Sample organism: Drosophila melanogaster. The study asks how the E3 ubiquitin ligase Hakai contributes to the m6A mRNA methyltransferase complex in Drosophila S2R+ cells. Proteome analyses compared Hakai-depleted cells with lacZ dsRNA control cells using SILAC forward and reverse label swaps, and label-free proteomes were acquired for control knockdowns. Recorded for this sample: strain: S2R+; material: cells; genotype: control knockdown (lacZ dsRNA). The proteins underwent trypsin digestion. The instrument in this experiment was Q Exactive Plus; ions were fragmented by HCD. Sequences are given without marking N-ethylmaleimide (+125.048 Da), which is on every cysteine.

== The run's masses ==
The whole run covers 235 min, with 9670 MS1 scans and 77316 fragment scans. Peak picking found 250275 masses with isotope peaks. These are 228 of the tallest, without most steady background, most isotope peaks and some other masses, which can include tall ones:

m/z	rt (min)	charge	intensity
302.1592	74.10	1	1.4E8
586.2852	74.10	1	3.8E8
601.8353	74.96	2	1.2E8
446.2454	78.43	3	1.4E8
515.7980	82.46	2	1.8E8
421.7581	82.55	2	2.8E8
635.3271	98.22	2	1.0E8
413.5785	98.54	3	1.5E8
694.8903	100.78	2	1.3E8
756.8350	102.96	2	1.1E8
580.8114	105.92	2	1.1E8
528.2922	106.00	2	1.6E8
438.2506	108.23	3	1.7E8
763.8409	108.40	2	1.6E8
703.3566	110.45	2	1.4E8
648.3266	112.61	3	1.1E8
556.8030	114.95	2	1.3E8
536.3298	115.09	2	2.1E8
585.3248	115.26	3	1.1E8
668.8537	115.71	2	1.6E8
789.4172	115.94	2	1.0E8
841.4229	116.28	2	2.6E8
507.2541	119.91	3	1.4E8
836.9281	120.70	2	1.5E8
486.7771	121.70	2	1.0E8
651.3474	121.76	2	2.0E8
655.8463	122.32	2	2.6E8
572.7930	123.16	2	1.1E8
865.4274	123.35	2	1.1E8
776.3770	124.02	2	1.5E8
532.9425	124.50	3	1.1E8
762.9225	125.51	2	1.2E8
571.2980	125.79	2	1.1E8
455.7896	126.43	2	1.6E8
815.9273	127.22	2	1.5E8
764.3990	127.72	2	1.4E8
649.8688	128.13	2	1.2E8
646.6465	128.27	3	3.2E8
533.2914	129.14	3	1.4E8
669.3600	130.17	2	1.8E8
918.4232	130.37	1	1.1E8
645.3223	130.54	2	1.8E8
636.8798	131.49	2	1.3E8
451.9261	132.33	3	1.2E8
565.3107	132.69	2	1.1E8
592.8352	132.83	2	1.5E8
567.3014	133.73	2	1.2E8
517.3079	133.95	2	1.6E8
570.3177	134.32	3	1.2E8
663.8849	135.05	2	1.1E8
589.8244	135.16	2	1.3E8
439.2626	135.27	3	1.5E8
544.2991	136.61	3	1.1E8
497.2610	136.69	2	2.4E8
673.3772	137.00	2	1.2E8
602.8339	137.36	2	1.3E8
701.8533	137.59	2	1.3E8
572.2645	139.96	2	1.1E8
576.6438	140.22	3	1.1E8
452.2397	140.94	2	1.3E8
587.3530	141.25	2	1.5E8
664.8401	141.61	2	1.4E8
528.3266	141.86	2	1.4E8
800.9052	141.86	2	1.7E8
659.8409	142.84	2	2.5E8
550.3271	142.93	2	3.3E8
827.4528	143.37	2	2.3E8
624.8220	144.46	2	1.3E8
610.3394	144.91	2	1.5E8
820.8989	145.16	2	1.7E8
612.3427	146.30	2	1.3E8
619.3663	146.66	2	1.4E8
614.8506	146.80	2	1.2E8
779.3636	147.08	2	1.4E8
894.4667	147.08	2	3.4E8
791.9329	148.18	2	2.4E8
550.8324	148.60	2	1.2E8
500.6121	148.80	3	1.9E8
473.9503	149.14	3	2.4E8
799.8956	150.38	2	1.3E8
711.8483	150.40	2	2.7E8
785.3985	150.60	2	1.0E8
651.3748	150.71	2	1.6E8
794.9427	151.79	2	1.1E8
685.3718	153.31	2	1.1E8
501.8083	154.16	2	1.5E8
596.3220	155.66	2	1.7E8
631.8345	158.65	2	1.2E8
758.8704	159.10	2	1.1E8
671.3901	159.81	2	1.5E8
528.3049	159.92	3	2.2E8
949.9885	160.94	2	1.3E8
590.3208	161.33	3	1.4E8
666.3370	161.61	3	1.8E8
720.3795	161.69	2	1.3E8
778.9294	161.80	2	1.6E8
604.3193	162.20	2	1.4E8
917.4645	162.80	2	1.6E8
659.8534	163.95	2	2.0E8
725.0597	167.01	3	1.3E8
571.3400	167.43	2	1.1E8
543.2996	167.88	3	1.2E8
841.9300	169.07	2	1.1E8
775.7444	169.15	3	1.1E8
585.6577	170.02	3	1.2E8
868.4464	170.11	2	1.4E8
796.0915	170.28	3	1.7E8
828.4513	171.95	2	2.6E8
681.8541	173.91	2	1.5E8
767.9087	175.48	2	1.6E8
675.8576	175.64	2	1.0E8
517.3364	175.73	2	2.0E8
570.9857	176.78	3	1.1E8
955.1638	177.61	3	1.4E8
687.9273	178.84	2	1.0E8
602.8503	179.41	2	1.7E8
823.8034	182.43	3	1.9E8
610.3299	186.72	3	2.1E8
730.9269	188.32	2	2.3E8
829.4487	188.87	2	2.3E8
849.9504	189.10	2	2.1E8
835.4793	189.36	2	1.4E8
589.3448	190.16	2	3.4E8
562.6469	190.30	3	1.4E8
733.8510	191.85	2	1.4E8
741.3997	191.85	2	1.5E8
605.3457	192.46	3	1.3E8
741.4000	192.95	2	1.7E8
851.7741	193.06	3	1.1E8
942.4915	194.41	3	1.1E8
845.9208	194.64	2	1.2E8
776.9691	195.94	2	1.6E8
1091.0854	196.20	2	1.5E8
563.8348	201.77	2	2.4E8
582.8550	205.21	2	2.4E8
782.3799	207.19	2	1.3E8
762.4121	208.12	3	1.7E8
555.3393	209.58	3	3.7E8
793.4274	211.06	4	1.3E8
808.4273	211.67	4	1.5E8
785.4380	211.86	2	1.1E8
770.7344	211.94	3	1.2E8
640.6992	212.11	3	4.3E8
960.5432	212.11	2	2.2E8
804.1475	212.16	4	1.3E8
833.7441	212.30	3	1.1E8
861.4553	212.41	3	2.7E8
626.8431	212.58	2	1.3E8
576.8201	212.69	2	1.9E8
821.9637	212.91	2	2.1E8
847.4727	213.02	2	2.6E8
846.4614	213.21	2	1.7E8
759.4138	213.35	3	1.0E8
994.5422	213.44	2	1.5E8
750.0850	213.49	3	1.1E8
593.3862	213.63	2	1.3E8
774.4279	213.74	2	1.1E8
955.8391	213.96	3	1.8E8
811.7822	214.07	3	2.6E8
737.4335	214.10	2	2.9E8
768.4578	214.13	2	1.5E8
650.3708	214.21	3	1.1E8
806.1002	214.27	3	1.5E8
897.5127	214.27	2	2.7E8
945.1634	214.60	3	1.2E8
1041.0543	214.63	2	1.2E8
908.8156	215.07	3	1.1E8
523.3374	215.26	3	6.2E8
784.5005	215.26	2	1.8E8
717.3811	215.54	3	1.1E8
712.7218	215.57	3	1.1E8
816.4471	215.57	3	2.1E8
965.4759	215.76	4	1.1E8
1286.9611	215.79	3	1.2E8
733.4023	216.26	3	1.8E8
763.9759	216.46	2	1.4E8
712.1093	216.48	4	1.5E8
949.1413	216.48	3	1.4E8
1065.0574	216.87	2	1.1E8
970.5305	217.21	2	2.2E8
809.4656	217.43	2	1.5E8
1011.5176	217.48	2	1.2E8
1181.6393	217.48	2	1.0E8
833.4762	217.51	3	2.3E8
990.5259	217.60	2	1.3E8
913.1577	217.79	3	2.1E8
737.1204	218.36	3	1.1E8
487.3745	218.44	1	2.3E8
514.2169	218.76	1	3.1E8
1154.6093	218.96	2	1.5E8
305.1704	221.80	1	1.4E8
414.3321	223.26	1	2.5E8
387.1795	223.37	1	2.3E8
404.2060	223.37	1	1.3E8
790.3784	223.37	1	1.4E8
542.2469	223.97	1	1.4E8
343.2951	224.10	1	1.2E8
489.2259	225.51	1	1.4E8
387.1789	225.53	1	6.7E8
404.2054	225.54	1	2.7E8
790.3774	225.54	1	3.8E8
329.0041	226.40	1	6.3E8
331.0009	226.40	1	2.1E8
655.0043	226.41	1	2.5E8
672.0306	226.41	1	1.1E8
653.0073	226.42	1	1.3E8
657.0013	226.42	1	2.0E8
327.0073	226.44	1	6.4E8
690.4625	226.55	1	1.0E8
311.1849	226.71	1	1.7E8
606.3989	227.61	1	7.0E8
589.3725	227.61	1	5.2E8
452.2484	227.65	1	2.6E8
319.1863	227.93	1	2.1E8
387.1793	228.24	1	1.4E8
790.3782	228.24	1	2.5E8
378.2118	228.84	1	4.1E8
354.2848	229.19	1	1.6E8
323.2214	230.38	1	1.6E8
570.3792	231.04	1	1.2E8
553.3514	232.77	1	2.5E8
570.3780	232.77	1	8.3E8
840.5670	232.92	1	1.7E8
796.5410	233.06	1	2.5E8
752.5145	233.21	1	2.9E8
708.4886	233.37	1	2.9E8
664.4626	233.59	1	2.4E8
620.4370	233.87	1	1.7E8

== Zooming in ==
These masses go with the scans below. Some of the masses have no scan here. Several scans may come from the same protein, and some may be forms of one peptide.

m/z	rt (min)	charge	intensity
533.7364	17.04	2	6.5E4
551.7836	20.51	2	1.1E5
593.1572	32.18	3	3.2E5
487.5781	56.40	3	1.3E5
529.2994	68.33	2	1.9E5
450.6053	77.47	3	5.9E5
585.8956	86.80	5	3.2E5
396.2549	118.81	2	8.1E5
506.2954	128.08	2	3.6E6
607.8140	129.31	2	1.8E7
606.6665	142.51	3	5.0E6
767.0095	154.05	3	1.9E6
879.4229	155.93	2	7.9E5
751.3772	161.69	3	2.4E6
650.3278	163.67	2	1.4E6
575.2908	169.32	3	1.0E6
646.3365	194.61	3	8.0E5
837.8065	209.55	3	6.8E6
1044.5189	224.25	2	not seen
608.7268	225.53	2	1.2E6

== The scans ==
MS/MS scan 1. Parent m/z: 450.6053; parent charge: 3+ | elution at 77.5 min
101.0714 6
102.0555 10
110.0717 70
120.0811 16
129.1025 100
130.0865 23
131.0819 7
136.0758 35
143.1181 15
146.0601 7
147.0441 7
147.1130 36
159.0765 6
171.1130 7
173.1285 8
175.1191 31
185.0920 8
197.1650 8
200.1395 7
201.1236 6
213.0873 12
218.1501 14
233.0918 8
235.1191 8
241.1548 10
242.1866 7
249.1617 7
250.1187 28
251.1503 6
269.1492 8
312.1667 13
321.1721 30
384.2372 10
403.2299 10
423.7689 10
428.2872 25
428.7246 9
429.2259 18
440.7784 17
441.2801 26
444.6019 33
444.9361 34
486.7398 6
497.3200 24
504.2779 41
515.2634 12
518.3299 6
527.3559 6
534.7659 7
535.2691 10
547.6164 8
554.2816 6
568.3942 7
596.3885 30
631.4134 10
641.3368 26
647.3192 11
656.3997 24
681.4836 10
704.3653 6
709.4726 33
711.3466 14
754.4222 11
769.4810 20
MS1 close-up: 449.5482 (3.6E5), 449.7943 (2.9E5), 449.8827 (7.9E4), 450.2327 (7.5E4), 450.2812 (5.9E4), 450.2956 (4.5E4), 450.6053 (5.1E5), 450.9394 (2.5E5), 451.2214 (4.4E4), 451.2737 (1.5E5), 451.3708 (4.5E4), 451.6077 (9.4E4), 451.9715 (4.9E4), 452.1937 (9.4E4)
Assignments: {"175.1191": "y1", "403.2299": "y3", "504.2779": "y4", "641.3368": "y5", "321.1721": "y5^2", "754.4222": "y6", "384.2372": "b3", "497.3200": "b4", "249.1617": "b4^2", "596.3885": "b5", "709.4726": "b6", "423.7689": "b7^2", "312.1667": "y5-H2O^2", "120.0811": "b2-NH3^2", "568.3942": "a5", "444.6019": "parent-H2O^3", "101.0714": "immonium Q", "102.0555": "immonium E", "110.0717": "immonium H", "444.9361": "parent-H2O^3 M+1"}
Peptide call: RVQLVIHTVER
Match confidence: high
From: Importin-13 (cdm, Q9VEC5)
Probable co-eluting peptide: KLEVPLAK/2 at m/z 449.29, with y1 147.1130, y2 218.1501, b2 242.1866, y4 428.2872, y5 527.3559, y6 656.3997, y7 769.4810

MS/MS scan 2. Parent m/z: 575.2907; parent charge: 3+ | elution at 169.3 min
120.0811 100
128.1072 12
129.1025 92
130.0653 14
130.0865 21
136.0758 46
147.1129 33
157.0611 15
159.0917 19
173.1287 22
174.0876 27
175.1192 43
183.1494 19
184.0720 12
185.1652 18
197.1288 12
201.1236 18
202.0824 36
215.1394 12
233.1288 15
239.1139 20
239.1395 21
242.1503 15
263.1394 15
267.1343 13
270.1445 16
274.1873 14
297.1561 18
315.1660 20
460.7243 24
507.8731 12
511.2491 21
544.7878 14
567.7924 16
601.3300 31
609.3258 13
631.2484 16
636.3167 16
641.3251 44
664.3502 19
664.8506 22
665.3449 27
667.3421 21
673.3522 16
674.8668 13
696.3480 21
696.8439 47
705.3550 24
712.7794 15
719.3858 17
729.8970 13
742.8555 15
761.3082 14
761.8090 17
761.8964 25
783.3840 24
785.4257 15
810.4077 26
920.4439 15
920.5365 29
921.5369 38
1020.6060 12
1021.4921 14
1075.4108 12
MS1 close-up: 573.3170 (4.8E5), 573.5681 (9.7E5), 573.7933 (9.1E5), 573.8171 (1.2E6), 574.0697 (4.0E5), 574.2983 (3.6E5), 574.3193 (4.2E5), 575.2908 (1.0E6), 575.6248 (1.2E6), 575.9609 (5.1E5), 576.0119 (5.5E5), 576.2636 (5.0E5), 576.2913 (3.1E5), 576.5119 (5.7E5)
Assignments: {"175.1192": "y1", "636.3167": "y5", "783.3840": "y6", "920.4439": "y7", "460.7243": "y7^2", "1021.4921": "y8", "511.2491": "y8^2", "567.7924": "y9^2", "641.3251": "y10^2", "705.3550": "y11^2", "761.8964": "y12^2", "202.0824": "b2", "315.1660": "b3", "719.3858": "y6-CH4SO", "609.3258": "y10-CH4SO^2", "673.3522": "y11-CH4SO^2", "696.3480": "y11-H2O^2", "696.8439": "y11-NH3^2", "729.8970": "y12-CH4SO^2", "184.0720": "b2-H2O", "297.1561": "b3-H2O", "174.0876": "a2", "120.0811": "immonium F"}
Peptide call: NSIQFLTHFVM(ox)QSR
Match confidence: high
From: Importin-13 (cdm, Q9VEC5)

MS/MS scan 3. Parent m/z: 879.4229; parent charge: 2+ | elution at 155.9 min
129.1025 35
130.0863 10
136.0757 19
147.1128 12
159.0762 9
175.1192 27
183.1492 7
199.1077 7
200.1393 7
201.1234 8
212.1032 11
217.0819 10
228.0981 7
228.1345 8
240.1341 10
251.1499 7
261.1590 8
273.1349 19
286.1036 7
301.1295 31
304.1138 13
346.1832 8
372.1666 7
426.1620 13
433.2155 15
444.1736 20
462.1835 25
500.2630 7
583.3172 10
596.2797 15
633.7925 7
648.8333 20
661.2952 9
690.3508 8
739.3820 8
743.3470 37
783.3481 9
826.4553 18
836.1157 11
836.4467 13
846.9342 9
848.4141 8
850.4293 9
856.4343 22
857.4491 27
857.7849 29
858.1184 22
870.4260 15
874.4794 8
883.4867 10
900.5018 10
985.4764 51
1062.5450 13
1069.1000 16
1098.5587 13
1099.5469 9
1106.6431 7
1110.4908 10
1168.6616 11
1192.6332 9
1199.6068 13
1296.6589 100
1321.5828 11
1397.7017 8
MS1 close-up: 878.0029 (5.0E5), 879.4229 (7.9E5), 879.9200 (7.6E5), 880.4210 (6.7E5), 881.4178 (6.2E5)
Assignments: {"175.1192": "y1", "346.1832": "y3", "433.2155": "y4", "596.2797": "y5", "743.3470": "y6", "856.4343": "y7", "985.4764": "y8", "1098.5587": "y9", "1199.6068": "y10", "1296.6589": "y11", "648.8333": "y11^2", "1397.7017": "y12", "159.0762": "b2", "462.1835": "b5", "690.3508": "y12-H2O^2", "228.0981": "b3-H2O", "444.1736": "b5-H2O", "199.1077": "int. TP", "217.0819": "int. DT", "261.1590": "int. IF", "286.1036": "int. TSD-H2O", "304.1138": "int. TSD", "136.0757": "immonium Y"}
Peptide call: GTSDTPTIEIFYSGNR
Match confidence: high
From: Engulfment ABC transporter in the ovary, isoform B (Eato, Q0E8Q7)

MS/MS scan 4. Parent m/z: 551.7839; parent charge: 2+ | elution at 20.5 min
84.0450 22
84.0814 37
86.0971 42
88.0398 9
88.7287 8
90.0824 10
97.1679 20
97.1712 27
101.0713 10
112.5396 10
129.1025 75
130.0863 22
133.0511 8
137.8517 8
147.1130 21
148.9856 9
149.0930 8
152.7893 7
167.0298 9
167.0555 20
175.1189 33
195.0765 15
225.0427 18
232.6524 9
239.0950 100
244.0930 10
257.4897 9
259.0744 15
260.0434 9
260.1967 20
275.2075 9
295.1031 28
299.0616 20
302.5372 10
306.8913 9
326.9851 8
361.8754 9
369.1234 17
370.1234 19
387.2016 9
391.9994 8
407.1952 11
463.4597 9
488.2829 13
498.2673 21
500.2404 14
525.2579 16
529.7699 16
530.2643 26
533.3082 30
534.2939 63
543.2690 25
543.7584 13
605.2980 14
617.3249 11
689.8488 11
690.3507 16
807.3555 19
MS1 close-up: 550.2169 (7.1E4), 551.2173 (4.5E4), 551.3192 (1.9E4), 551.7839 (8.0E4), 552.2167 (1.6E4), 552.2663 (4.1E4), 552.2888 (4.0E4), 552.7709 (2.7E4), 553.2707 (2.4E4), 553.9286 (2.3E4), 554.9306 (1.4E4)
Assignments: -
Peptide call: no peptide assigned

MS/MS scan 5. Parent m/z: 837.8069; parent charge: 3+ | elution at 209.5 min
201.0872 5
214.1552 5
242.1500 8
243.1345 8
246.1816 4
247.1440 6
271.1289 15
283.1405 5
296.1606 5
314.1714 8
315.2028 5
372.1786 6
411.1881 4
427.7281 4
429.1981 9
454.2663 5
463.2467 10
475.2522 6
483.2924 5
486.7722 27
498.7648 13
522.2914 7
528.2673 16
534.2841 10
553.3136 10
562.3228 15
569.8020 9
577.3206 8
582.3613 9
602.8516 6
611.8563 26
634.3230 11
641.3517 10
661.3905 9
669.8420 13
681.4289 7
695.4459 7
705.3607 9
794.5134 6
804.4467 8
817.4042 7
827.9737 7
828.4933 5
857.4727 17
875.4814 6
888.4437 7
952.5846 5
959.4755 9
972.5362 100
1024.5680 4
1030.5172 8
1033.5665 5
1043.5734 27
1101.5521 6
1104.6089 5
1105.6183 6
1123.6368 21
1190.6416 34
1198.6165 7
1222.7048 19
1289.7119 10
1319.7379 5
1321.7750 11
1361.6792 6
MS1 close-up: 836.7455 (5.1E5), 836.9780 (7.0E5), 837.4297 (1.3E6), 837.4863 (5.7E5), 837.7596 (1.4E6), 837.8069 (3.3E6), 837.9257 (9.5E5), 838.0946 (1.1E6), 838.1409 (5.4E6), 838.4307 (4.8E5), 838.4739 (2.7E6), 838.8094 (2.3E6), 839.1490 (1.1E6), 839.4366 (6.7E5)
Assignments: -
Peptide call: no confident match

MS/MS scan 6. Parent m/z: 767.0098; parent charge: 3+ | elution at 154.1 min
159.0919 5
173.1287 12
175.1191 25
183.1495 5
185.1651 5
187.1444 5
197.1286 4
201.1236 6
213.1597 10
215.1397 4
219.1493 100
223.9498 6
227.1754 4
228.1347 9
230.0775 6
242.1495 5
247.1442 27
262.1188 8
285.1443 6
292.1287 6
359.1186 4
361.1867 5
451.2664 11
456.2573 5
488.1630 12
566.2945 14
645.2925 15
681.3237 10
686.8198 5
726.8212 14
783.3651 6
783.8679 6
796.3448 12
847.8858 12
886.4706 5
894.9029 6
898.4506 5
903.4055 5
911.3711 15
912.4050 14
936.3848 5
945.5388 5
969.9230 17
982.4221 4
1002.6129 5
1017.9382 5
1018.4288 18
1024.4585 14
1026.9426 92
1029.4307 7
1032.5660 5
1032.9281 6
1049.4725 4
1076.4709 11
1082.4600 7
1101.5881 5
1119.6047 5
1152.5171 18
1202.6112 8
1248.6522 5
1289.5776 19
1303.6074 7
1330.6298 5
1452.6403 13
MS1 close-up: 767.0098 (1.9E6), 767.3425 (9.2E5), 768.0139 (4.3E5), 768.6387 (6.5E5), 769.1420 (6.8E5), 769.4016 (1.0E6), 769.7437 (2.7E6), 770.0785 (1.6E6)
Assignments: {"175.1191": "y1", "451.2664": "y3", "566.2945": "y4", "681.3237": "y5", "796.3448": "y6", "911.3711": "y7", "1024.4585": "y8", "1152.5171": "y9", "1289.5776": "y10", "645.2925": "y10^2", "1452.6403": "y11", "726.8212": "y11^2", "783.3651": "y12^2", "847.8858": "y13^2", "912.4050": "y14^2", "969.9230": "y15^2", "1026.9426": "y16^2", "1076.4709": "y17^2", "247.1442": "b2", "361.1867": "b3", "903.4055": "y14-H2O^2", "1017.9382": "y16-H2O^2", "1018.4288": "y16-NH3^2", "219.1493": "a2", "230.0775": "int. ND", "242.1495": "int. QI", "359.1186": "int. NDE", "488.1630": "int. NDEE", "783.8679": "y12^2 M+1"}
Peptide call: FVNDEEIYHQIDDDDYIR
Match confidence: high
From: Engulfment ABC transporter in the ovary, isoform B (Eato, Q0E8Q7)

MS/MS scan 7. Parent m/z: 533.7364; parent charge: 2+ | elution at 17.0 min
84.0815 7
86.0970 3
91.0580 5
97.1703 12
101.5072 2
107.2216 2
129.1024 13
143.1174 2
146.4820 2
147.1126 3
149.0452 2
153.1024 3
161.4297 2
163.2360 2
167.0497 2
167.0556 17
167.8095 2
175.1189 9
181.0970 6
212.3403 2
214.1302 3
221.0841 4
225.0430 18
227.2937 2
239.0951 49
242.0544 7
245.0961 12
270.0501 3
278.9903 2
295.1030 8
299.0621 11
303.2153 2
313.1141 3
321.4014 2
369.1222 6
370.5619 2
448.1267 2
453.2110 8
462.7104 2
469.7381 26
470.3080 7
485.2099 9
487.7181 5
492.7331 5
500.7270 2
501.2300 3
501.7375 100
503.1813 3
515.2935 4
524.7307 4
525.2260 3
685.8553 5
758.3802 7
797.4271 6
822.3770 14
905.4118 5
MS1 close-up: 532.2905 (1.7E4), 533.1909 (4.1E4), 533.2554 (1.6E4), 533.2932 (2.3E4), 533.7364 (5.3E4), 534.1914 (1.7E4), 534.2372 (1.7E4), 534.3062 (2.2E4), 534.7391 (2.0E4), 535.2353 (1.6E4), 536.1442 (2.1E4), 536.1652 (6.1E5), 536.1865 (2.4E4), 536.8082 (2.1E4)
Assignments: -
Peptide call: none found

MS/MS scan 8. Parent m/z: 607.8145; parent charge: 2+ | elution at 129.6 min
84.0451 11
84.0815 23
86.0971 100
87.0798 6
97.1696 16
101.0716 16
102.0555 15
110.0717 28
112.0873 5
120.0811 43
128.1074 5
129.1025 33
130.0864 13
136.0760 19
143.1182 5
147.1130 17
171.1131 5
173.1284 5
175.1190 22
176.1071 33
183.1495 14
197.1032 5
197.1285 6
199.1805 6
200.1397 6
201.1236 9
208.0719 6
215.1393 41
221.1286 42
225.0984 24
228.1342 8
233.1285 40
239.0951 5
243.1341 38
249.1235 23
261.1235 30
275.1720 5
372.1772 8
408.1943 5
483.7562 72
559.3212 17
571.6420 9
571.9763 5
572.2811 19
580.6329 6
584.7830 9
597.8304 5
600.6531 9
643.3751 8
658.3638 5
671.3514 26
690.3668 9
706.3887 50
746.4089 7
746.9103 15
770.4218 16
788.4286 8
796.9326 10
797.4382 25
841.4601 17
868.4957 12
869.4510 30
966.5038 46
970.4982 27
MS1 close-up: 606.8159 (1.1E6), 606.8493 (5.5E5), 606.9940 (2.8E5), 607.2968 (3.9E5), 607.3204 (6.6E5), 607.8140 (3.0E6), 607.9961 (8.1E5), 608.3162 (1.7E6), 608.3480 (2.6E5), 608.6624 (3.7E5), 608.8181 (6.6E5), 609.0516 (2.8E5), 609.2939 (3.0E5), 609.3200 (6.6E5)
Assignments: {"175.1190": "y1", "572.2811": "y4", "671.3514": "y5", "770.4218": "y6", "841.4601": "y7", "970.4982": "y8", "243.1341": "b2", "372.1772": "b3", "215.1393": "a2", "84.0451": "immonium E-H2O", "86.0971": "immonium L/I", "102.0555": "immonium E", "112.0873": "immonium R-NH3", "120.0811": "immonium F", "136.0760": "immonium Y"}
Peptide call: LEEAVVSFYR at M+2
Match confidence: fairly high
From: Importin-13 (cdm, Q9VEC5)

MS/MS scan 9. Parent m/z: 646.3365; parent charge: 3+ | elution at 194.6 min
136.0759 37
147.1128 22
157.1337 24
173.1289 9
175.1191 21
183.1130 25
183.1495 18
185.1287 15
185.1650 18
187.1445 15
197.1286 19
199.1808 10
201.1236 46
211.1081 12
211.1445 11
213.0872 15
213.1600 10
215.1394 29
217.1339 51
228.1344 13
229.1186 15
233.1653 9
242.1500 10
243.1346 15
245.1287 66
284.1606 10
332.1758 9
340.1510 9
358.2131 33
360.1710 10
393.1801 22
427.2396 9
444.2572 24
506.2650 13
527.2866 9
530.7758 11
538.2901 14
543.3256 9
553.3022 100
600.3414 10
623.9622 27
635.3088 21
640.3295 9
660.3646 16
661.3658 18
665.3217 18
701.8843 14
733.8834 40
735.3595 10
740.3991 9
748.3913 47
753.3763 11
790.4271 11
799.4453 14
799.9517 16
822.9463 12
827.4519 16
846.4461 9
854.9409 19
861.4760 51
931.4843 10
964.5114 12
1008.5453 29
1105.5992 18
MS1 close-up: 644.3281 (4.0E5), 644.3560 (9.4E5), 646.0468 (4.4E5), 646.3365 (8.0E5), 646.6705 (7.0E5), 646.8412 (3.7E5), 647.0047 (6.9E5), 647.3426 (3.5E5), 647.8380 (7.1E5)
Assignments: {"175.1191": "y1", "444.2572": "y4", "543.3256": "y5", "827.4519": "y7", "964.5114": "y8", "660.3646": "y11^2", "733.8834": "y12^2", "790.4271": "y13^2", "527.2866": "y13^3", "854.9409": "y14^2", "229.1186": "b2", "701.8843": "y12-CH4SO^2", "822.9463": "y14-CH4SO^2", "211.1081": "b2-H2O", "340.1510": "b3-H2O", "201.1236": "a2", "640.3295": "parent-H2O^3"}
Peptide call: EVEIM(ox)EIIHHFVPTAR
Match confidence: high
From: Engulfment ABC transporter in the ovary, isoform B (Eato, Q0E8Q7)

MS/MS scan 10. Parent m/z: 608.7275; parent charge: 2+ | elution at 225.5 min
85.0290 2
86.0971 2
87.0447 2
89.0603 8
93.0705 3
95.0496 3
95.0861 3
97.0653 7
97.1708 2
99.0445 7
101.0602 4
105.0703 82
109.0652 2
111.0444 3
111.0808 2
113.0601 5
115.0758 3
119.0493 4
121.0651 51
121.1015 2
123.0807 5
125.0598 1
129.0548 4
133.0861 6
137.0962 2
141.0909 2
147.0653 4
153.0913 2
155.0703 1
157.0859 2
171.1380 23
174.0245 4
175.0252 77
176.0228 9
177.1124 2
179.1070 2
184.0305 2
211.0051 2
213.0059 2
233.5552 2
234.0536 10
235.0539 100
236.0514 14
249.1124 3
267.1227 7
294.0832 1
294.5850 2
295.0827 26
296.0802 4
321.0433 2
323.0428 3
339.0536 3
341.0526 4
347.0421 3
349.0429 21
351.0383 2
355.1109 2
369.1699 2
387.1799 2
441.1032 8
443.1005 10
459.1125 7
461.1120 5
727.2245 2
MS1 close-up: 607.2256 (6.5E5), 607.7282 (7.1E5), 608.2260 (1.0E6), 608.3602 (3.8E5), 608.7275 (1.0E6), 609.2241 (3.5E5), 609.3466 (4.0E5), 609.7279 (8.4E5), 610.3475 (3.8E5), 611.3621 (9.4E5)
Assignments: -
Peptide call: not identified

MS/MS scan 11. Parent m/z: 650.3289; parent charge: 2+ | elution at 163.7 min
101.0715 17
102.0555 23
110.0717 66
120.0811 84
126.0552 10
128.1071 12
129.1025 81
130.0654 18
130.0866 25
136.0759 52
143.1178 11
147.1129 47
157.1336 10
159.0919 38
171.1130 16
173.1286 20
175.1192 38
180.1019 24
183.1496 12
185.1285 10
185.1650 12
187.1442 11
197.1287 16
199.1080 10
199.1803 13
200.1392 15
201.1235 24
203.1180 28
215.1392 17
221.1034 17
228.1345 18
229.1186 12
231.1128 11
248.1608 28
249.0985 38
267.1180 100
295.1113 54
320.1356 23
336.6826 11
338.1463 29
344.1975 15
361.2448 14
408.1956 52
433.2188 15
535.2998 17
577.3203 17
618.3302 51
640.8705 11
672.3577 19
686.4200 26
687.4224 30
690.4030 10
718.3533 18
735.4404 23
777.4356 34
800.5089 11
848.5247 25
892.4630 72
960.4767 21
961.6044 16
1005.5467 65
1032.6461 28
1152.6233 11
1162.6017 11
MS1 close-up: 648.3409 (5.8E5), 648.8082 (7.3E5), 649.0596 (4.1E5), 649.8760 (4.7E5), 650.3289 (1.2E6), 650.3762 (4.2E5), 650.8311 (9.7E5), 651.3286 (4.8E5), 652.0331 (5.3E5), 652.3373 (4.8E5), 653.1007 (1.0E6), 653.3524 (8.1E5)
Assignments: {"147.1129": "y1", "248.1608": "y2", "361.2448": "y3", "577.3203": "y5", "690.4030": "y6", "777.4356": "y7", "892.4630": "y8", "1005.5467": "y9", "1152.6233": "y10", "295.1113": "b2", "408.1956": "b3", "129.1025": "y1-H2O", "130.0866": "y1-NH3", "231.1128": "b2-CH4SO", "344.1975": "b3-CH4SO", "267.1180": "a2", "618.3302": "parent-CH4SO^2", "102.0555": "immonium E", "120.0811": "immonium F"}
Peptide call: M(ox)FLDSLSEITK
Match confidence: high
From: Importin-13 (cdm, Q9VEC5)

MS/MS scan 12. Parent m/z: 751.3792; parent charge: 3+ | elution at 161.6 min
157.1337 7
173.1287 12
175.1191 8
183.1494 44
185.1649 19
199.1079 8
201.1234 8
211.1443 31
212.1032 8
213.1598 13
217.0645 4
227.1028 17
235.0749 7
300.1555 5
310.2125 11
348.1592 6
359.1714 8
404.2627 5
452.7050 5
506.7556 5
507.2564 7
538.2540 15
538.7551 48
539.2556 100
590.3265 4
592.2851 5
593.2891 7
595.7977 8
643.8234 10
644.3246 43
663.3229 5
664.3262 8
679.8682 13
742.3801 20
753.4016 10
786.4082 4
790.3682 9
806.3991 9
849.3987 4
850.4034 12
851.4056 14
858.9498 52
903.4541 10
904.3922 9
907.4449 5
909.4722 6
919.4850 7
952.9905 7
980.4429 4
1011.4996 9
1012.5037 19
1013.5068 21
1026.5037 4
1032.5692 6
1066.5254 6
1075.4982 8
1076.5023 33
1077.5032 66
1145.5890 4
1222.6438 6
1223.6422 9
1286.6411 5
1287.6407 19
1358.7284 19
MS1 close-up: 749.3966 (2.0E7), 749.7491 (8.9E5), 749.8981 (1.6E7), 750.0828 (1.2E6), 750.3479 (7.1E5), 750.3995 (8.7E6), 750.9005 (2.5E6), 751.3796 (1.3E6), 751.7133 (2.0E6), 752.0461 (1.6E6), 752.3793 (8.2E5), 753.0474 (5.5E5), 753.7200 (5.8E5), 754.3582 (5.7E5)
Assignments: {"175.1191": "y1", "404.2627": "y3", "590.3265": "y5", "806.3991": "y7", "919.4850": "y8", "1032.5692": "y9", "1358.7284": "y12", "679.8682": "y12^2", "753.4016": "y13^2", "858.9498": "y15^2", "909.4722": "y16^2", "952.9905": "y17^2", "1026.5037": "y18^2", "201.1234": "b2", "348.1592": "b3", "173.1287": "a2"}
Peptide call: SLM(ox)STPNFPTQLITDADKTR
Match confidence: high
From: Importin-13 (cdm, Q9VEC5)

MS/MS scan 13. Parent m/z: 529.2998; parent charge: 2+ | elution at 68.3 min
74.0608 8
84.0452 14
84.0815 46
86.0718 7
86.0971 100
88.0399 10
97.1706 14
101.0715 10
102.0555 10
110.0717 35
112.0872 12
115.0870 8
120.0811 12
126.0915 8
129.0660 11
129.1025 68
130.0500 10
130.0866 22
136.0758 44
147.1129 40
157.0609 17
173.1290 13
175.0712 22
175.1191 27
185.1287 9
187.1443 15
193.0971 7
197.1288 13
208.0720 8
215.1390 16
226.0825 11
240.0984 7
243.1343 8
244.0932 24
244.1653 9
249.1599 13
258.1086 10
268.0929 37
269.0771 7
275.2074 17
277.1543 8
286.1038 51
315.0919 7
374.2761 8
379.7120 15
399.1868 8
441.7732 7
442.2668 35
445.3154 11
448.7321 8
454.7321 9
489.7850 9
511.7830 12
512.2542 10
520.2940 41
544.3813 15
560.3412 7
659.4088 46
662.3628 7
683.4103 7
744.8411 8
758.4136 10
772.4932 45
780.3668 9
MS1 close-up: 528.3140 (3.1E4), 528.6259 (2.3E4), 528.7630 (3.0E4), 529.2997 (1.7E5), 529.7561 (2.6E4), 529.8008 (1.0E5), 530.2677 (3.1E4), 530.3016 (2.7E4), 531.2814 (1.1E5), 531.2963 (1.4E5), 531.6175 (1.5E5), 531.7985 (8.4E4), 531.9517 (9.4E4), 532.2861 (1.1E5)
Assignments: -
Peptide call: unassigned

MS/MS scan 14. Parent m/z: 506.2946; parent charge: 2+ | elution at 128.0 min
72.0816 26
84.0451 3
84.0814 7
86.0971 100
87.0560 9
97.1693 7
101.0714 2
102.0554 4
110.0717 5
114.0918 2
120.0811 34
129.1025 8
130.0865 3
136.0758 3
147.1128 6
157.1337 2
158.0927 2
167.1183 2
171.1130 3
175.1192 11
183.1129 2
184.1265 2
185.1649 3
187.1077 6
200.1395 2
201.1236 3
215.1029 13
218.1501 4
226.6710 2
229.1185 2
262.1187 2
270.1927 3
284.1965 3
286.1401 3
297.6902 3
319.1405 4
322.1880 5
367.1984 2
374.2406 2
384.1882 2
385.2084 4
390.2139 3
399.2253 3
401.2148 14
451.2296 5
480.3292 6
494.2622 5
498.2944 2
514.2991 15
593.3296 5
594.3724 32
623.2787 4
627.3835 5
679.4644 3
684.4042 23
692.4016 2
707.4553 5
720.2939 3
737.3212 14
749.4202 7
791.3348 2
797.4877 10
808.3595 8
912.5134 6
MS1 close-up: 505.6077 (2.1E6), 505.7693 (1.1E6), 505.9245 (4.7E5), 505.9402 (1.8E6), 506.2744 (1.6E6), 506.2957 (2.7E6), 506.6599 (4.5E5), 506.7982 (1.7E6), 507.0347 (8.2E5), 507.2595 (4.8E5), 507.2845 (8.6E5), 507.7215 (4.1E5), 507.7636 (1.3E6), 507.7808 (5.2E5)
Assignments: {"175.1192": "y1", "401.2148": "y3", "514.2991": "y4", "627.3835": "y5", "684.4042": "y6", "797.4877": "y7", "912.5134": "y8", "215.1029": "b2", "385.2084": "b4", "498.2944": "b5", "158.0927": "y1-NH3", "384.1882": "y3-NH3", "367.1984": "b4-H2O", "187.1077": "a2", "171.1130": "int. LG", "201.1236": "int. DL-CO", "229.1185": "int. DL", "284.1965": "int. LGI", "286.1401": "int. DLG", "399.2253": "int. DLGI", "72.0816": "immonium V", "84.0451": "immonium E-H2O", "86.0971": "immonium L/I", "102.0554": "immonium E"}
Peptide call: VDLGIIPER
Match confidence: high
From: Engulfment ABC transporter in the ovary, isoform B (Eato, Q0E8Q7)

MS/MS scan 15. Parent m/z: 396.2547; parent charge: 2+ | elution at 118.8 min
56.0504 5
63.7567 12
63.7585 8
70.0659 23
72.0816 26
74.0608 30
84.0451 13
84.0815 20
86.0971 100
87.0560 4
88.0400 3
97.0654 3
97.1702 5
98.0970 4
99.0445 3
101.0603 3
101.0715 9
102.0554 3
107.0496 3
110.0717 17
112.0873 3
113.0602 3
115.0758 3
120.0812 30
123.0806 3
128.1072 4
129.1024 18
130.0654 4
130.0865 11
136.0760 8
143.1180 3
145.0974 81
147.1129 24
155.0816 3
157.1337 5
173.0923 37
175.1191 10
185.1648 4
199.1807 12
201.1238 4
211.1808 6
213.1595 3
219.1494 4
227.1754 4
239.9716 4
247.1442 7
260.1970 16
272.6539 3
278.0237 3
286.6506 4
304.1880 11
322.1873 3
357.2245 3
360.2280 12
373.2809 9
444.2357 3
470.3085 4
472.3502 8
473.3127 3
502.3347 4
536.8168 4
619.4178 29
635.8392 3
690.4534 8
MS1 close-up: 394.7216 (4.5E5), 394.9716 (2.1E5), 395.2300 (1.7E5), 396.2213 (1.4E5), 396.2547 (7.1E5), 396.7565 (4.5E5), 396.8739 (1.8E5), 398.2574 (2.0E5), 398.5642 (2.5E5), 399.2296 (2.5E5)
Assignments: {"147.1129": "y1", "260.1970": "y2", "373.2809": "y3", "472.3502": "y4", "619.4178": "y5", "690.4534": "y6", "173.0923": "b2", "129.1024": "y1-H2O", "130.0865": "y1-NH3", "155.0816": "b2-H2O", "74.0608": "a1", "145.0974": "a2", "185.1648": "int. VL-CO", "199.1807": "int. LI-CO", "213.1595": "int. VL", "219.1494": "int. FV-CO", "227.1754": "int. LI", "247.1442": "int. FV", "360.2280": "int. FVL", "473.3127": "int. FVLI", "72.0816": "immonium V", "84.0815": "immonium K-NH3", "86.0971": "immonium L/I", "120.0812": "immonium F"}
Peptide call: TAFVLIK
Match confidence: high
From: Importin-13 (cdm, Q9VEC5)

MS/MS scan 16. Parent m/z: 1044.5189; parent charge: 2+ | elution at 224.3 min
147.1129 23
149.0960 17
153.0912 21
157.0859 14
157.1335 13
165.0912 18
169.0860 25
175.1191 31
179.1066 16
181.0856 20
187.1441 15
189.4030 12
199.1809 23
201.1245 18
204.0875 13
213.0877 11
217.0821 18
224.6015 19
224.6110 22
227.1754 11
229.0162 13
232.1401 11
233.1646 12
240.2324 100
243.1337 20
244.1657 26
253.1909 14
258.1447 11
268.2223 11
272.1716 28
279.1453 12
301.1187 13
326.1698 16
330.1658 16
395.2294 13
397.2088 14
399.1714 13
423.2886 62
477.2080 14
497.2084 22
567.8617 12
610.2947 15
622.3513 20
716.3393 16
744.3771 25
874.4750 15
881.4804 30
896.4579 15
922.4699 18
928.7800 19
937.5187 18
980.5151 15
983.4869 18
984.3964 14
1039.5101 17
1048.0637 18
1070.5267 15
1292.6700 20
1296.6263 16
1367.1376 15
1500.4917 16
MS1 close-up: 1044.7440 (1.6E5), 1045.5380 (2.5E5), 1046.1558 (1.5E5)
Assignments: -
Peptide call: not identified

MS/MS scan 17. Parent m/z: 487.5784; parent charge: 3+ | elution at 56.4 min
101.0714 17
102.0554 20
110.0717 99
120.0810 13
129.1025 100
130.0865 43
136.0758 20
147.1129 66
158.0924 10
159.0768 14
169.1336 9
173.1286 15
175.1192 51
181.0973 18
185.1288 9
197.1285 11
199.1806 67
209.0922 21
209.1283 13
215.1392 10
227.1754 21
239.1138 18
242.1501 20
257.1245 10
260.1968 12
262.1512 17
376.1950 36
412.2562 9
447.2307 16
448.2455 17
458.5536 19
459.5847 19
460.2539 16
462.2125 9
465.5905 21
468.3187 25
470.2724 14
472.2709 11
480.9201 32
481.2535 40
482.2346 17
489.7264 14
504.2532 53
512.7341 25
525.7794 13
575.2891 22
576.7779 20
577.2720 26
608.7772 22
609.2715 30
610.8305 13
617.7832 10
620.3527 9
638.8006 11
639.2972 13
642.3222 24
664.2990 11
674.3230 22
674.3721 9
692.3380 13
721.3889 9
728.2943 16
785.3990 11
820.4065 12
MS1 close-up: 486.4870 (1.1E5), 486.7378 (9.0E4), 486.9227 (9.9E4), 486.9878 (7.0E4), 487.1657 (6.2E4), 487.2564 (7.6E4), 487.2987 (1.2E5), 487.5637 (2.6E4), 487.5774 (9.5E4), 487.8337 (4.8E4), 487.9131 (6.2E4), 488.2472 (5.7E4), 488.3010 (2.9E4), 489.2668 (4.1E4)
Assignments: {"147.1129": "y1", "728.2943": "y6", "489.7264": "y8^2", "617.7832": "y10^2", "674.3230": "y11^2", "227.1754": "b2", "620.3527": "b5", "129.1025": "y1-H2O", "130.0865": "y1-NH3", "664.2990": "y6-CH4SO", "608.7772": "y10-H2O^2", "609.2715": "y10-NH3^2", "642.3222": "y11-CH4SO^2", "575.2891": "b10-H2O^2", "199.1806": "a2", "101.0714": "immonium Q", "102.0554": "immonium E", "110.0717": "immonium H"}
Peptide call: LLQQHLSEM(ox)AM(ox)K
Match confidence: medium
From: Importin-13 (cdm, Q9VEC5), if the peptide is right

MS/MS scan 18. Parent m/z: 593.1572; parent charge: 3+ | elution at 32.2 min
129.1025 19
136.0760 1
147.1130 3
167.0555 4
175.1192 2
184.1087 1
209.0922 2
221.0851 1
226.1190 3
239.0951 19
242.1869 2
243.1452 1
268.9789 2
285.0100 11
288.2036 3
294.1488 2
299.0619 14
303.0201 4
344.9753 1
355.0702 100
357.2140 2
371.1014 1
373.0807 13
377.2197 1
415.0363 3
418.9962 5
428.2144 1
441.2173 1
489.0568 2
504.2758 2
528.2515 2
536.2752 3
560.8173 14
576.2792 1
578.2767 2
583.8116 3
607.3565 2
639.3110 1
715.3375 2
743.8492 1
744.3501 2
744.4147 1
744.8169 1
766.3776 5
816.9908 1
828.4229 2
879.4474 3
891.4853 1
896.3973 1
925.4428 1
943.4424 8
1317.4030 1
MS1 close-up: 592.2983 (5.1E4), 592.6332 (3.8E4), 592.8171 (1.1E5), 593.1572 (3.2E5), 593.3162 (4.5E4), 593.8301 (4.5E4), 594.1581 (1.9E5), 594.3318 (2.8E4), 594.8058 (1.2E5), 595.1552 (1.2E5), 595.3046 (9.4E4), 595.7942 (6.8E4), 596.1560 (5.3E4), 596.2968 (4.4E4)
Assignments: -
Peptide call: no reliable match

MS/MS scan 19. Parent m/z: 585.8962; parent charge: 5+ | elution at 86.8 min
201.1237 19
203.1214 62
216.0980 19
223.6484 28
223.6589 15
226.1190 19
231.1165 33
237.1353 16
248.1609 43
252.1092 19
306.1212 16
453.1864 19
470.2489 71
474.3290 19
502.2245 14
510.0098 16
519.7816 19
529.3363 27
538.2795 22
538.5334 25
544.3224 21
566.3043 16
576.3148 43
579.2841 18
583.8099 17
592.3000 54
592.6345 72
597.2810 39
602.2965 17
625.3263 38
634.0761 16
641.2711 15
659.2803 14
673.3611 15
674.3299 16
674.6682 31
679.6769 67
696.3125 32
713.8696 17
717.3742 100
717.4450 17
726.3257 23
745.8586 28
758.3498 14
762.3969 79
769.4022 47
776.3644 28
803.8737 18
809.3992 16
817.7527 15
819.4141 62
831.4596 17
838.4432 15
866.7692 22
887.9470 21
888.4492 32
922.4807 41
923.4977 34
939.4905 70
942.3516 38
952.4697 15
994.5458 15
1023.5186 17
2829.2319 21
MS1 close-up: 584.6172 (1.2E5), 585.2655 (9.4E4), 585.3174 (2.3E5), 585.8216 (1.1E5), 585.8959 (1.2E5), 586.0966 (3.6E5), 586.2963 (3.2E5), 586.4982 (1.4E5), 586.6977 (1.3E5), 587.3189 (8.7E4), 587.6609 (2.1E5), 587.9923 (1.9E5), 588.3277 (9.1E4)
Assignments: {"544.3224": "y4", "673.3611": "y5", "923.4977": "y7", "994.5458": "y8", "566.3043": "y9^2", "713.8696": "y12^2", "762.3969": "y13^2", "819.4141": "y14^2", "887.9470": "y15^2", "592.3000": "y15^3", "625.3263": "y16^3", "679.6769": "y17^3", "717.3742": "y18^3", "769.4022": "y20^3", "201.1237": "b2", "776.3644": "b8", "659.2803": "b7-H2O", "758.3498": "b8-H2O", "592.6345": "y15^3 M+1", "888.4492": "y15^2 M+1"}
Peptide call: LSQM(ox)GSGVIYVHNPTGHHAHLEQQLR
Match confidence: high
From: Engulfment ABC transporter in the ovary, isoform B (Eato, Q0E8Q7)

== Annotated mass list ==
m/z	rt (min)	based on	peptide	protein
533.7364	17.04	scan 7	not assigned	-
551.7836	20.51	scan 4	not assigned	-
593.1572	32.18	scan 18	not assigned	-
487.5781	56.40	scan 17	LLQQHLSEM(ox)AM(ox)K (uncertain)	cdm, if the peptide is right
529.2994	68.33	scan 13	not assigned	-
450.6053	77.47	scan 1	RVQLVIHTVER	cdm
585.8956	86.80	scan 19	LSQM(ox)GSGVIYVHNPTGHHAHLEQQLR	Eato
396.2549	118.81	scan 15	TAFVLIK	cdm
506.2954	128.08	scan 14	VDLGIIPER	Eato
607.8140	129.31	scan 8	LEEAVVSFYR at M+2	cdm
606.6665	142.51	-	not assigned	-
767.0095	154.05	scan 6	FVNDEEIYHQIDDDDYIR	Eato
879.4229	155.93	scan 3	GTSDTPTIEIFYSGNR	Eato
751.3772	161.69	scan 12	SLM(ox)STPNFPTQLITDADKTR	cdm
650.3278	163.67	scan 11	M(ox)FLDSLSEITK	cdm
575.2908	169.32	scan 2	NSIQFLTHFVM(ox)QSR	cdm
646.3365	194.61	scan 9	EVEIM(ox)EIIHHFVPTAR	Eato
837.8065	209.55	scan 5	not assigned	-
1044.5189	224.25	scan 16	not assigned	-
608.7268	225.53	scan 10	not assigned	-

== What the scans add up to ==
- Scans 1, 2, 8, 11, 12 and 15: 6 peptides of Importin-13 (cdm, Q9VEC5). These scans cover residues 9-18, 178-188, 283-300, 848-861 and 918-937 of its 971 residues. Scan 17 may belong here too.
- Scans 3, 6, 9, 14 and 19: 5 peptides of Engulfment ABC transporter in the ovary, isoform B (Eato, Q0E8Q7). These scans cover residues 95-103, 159-176, 699-714, 859-884 and 936-951 of its 1597 residues.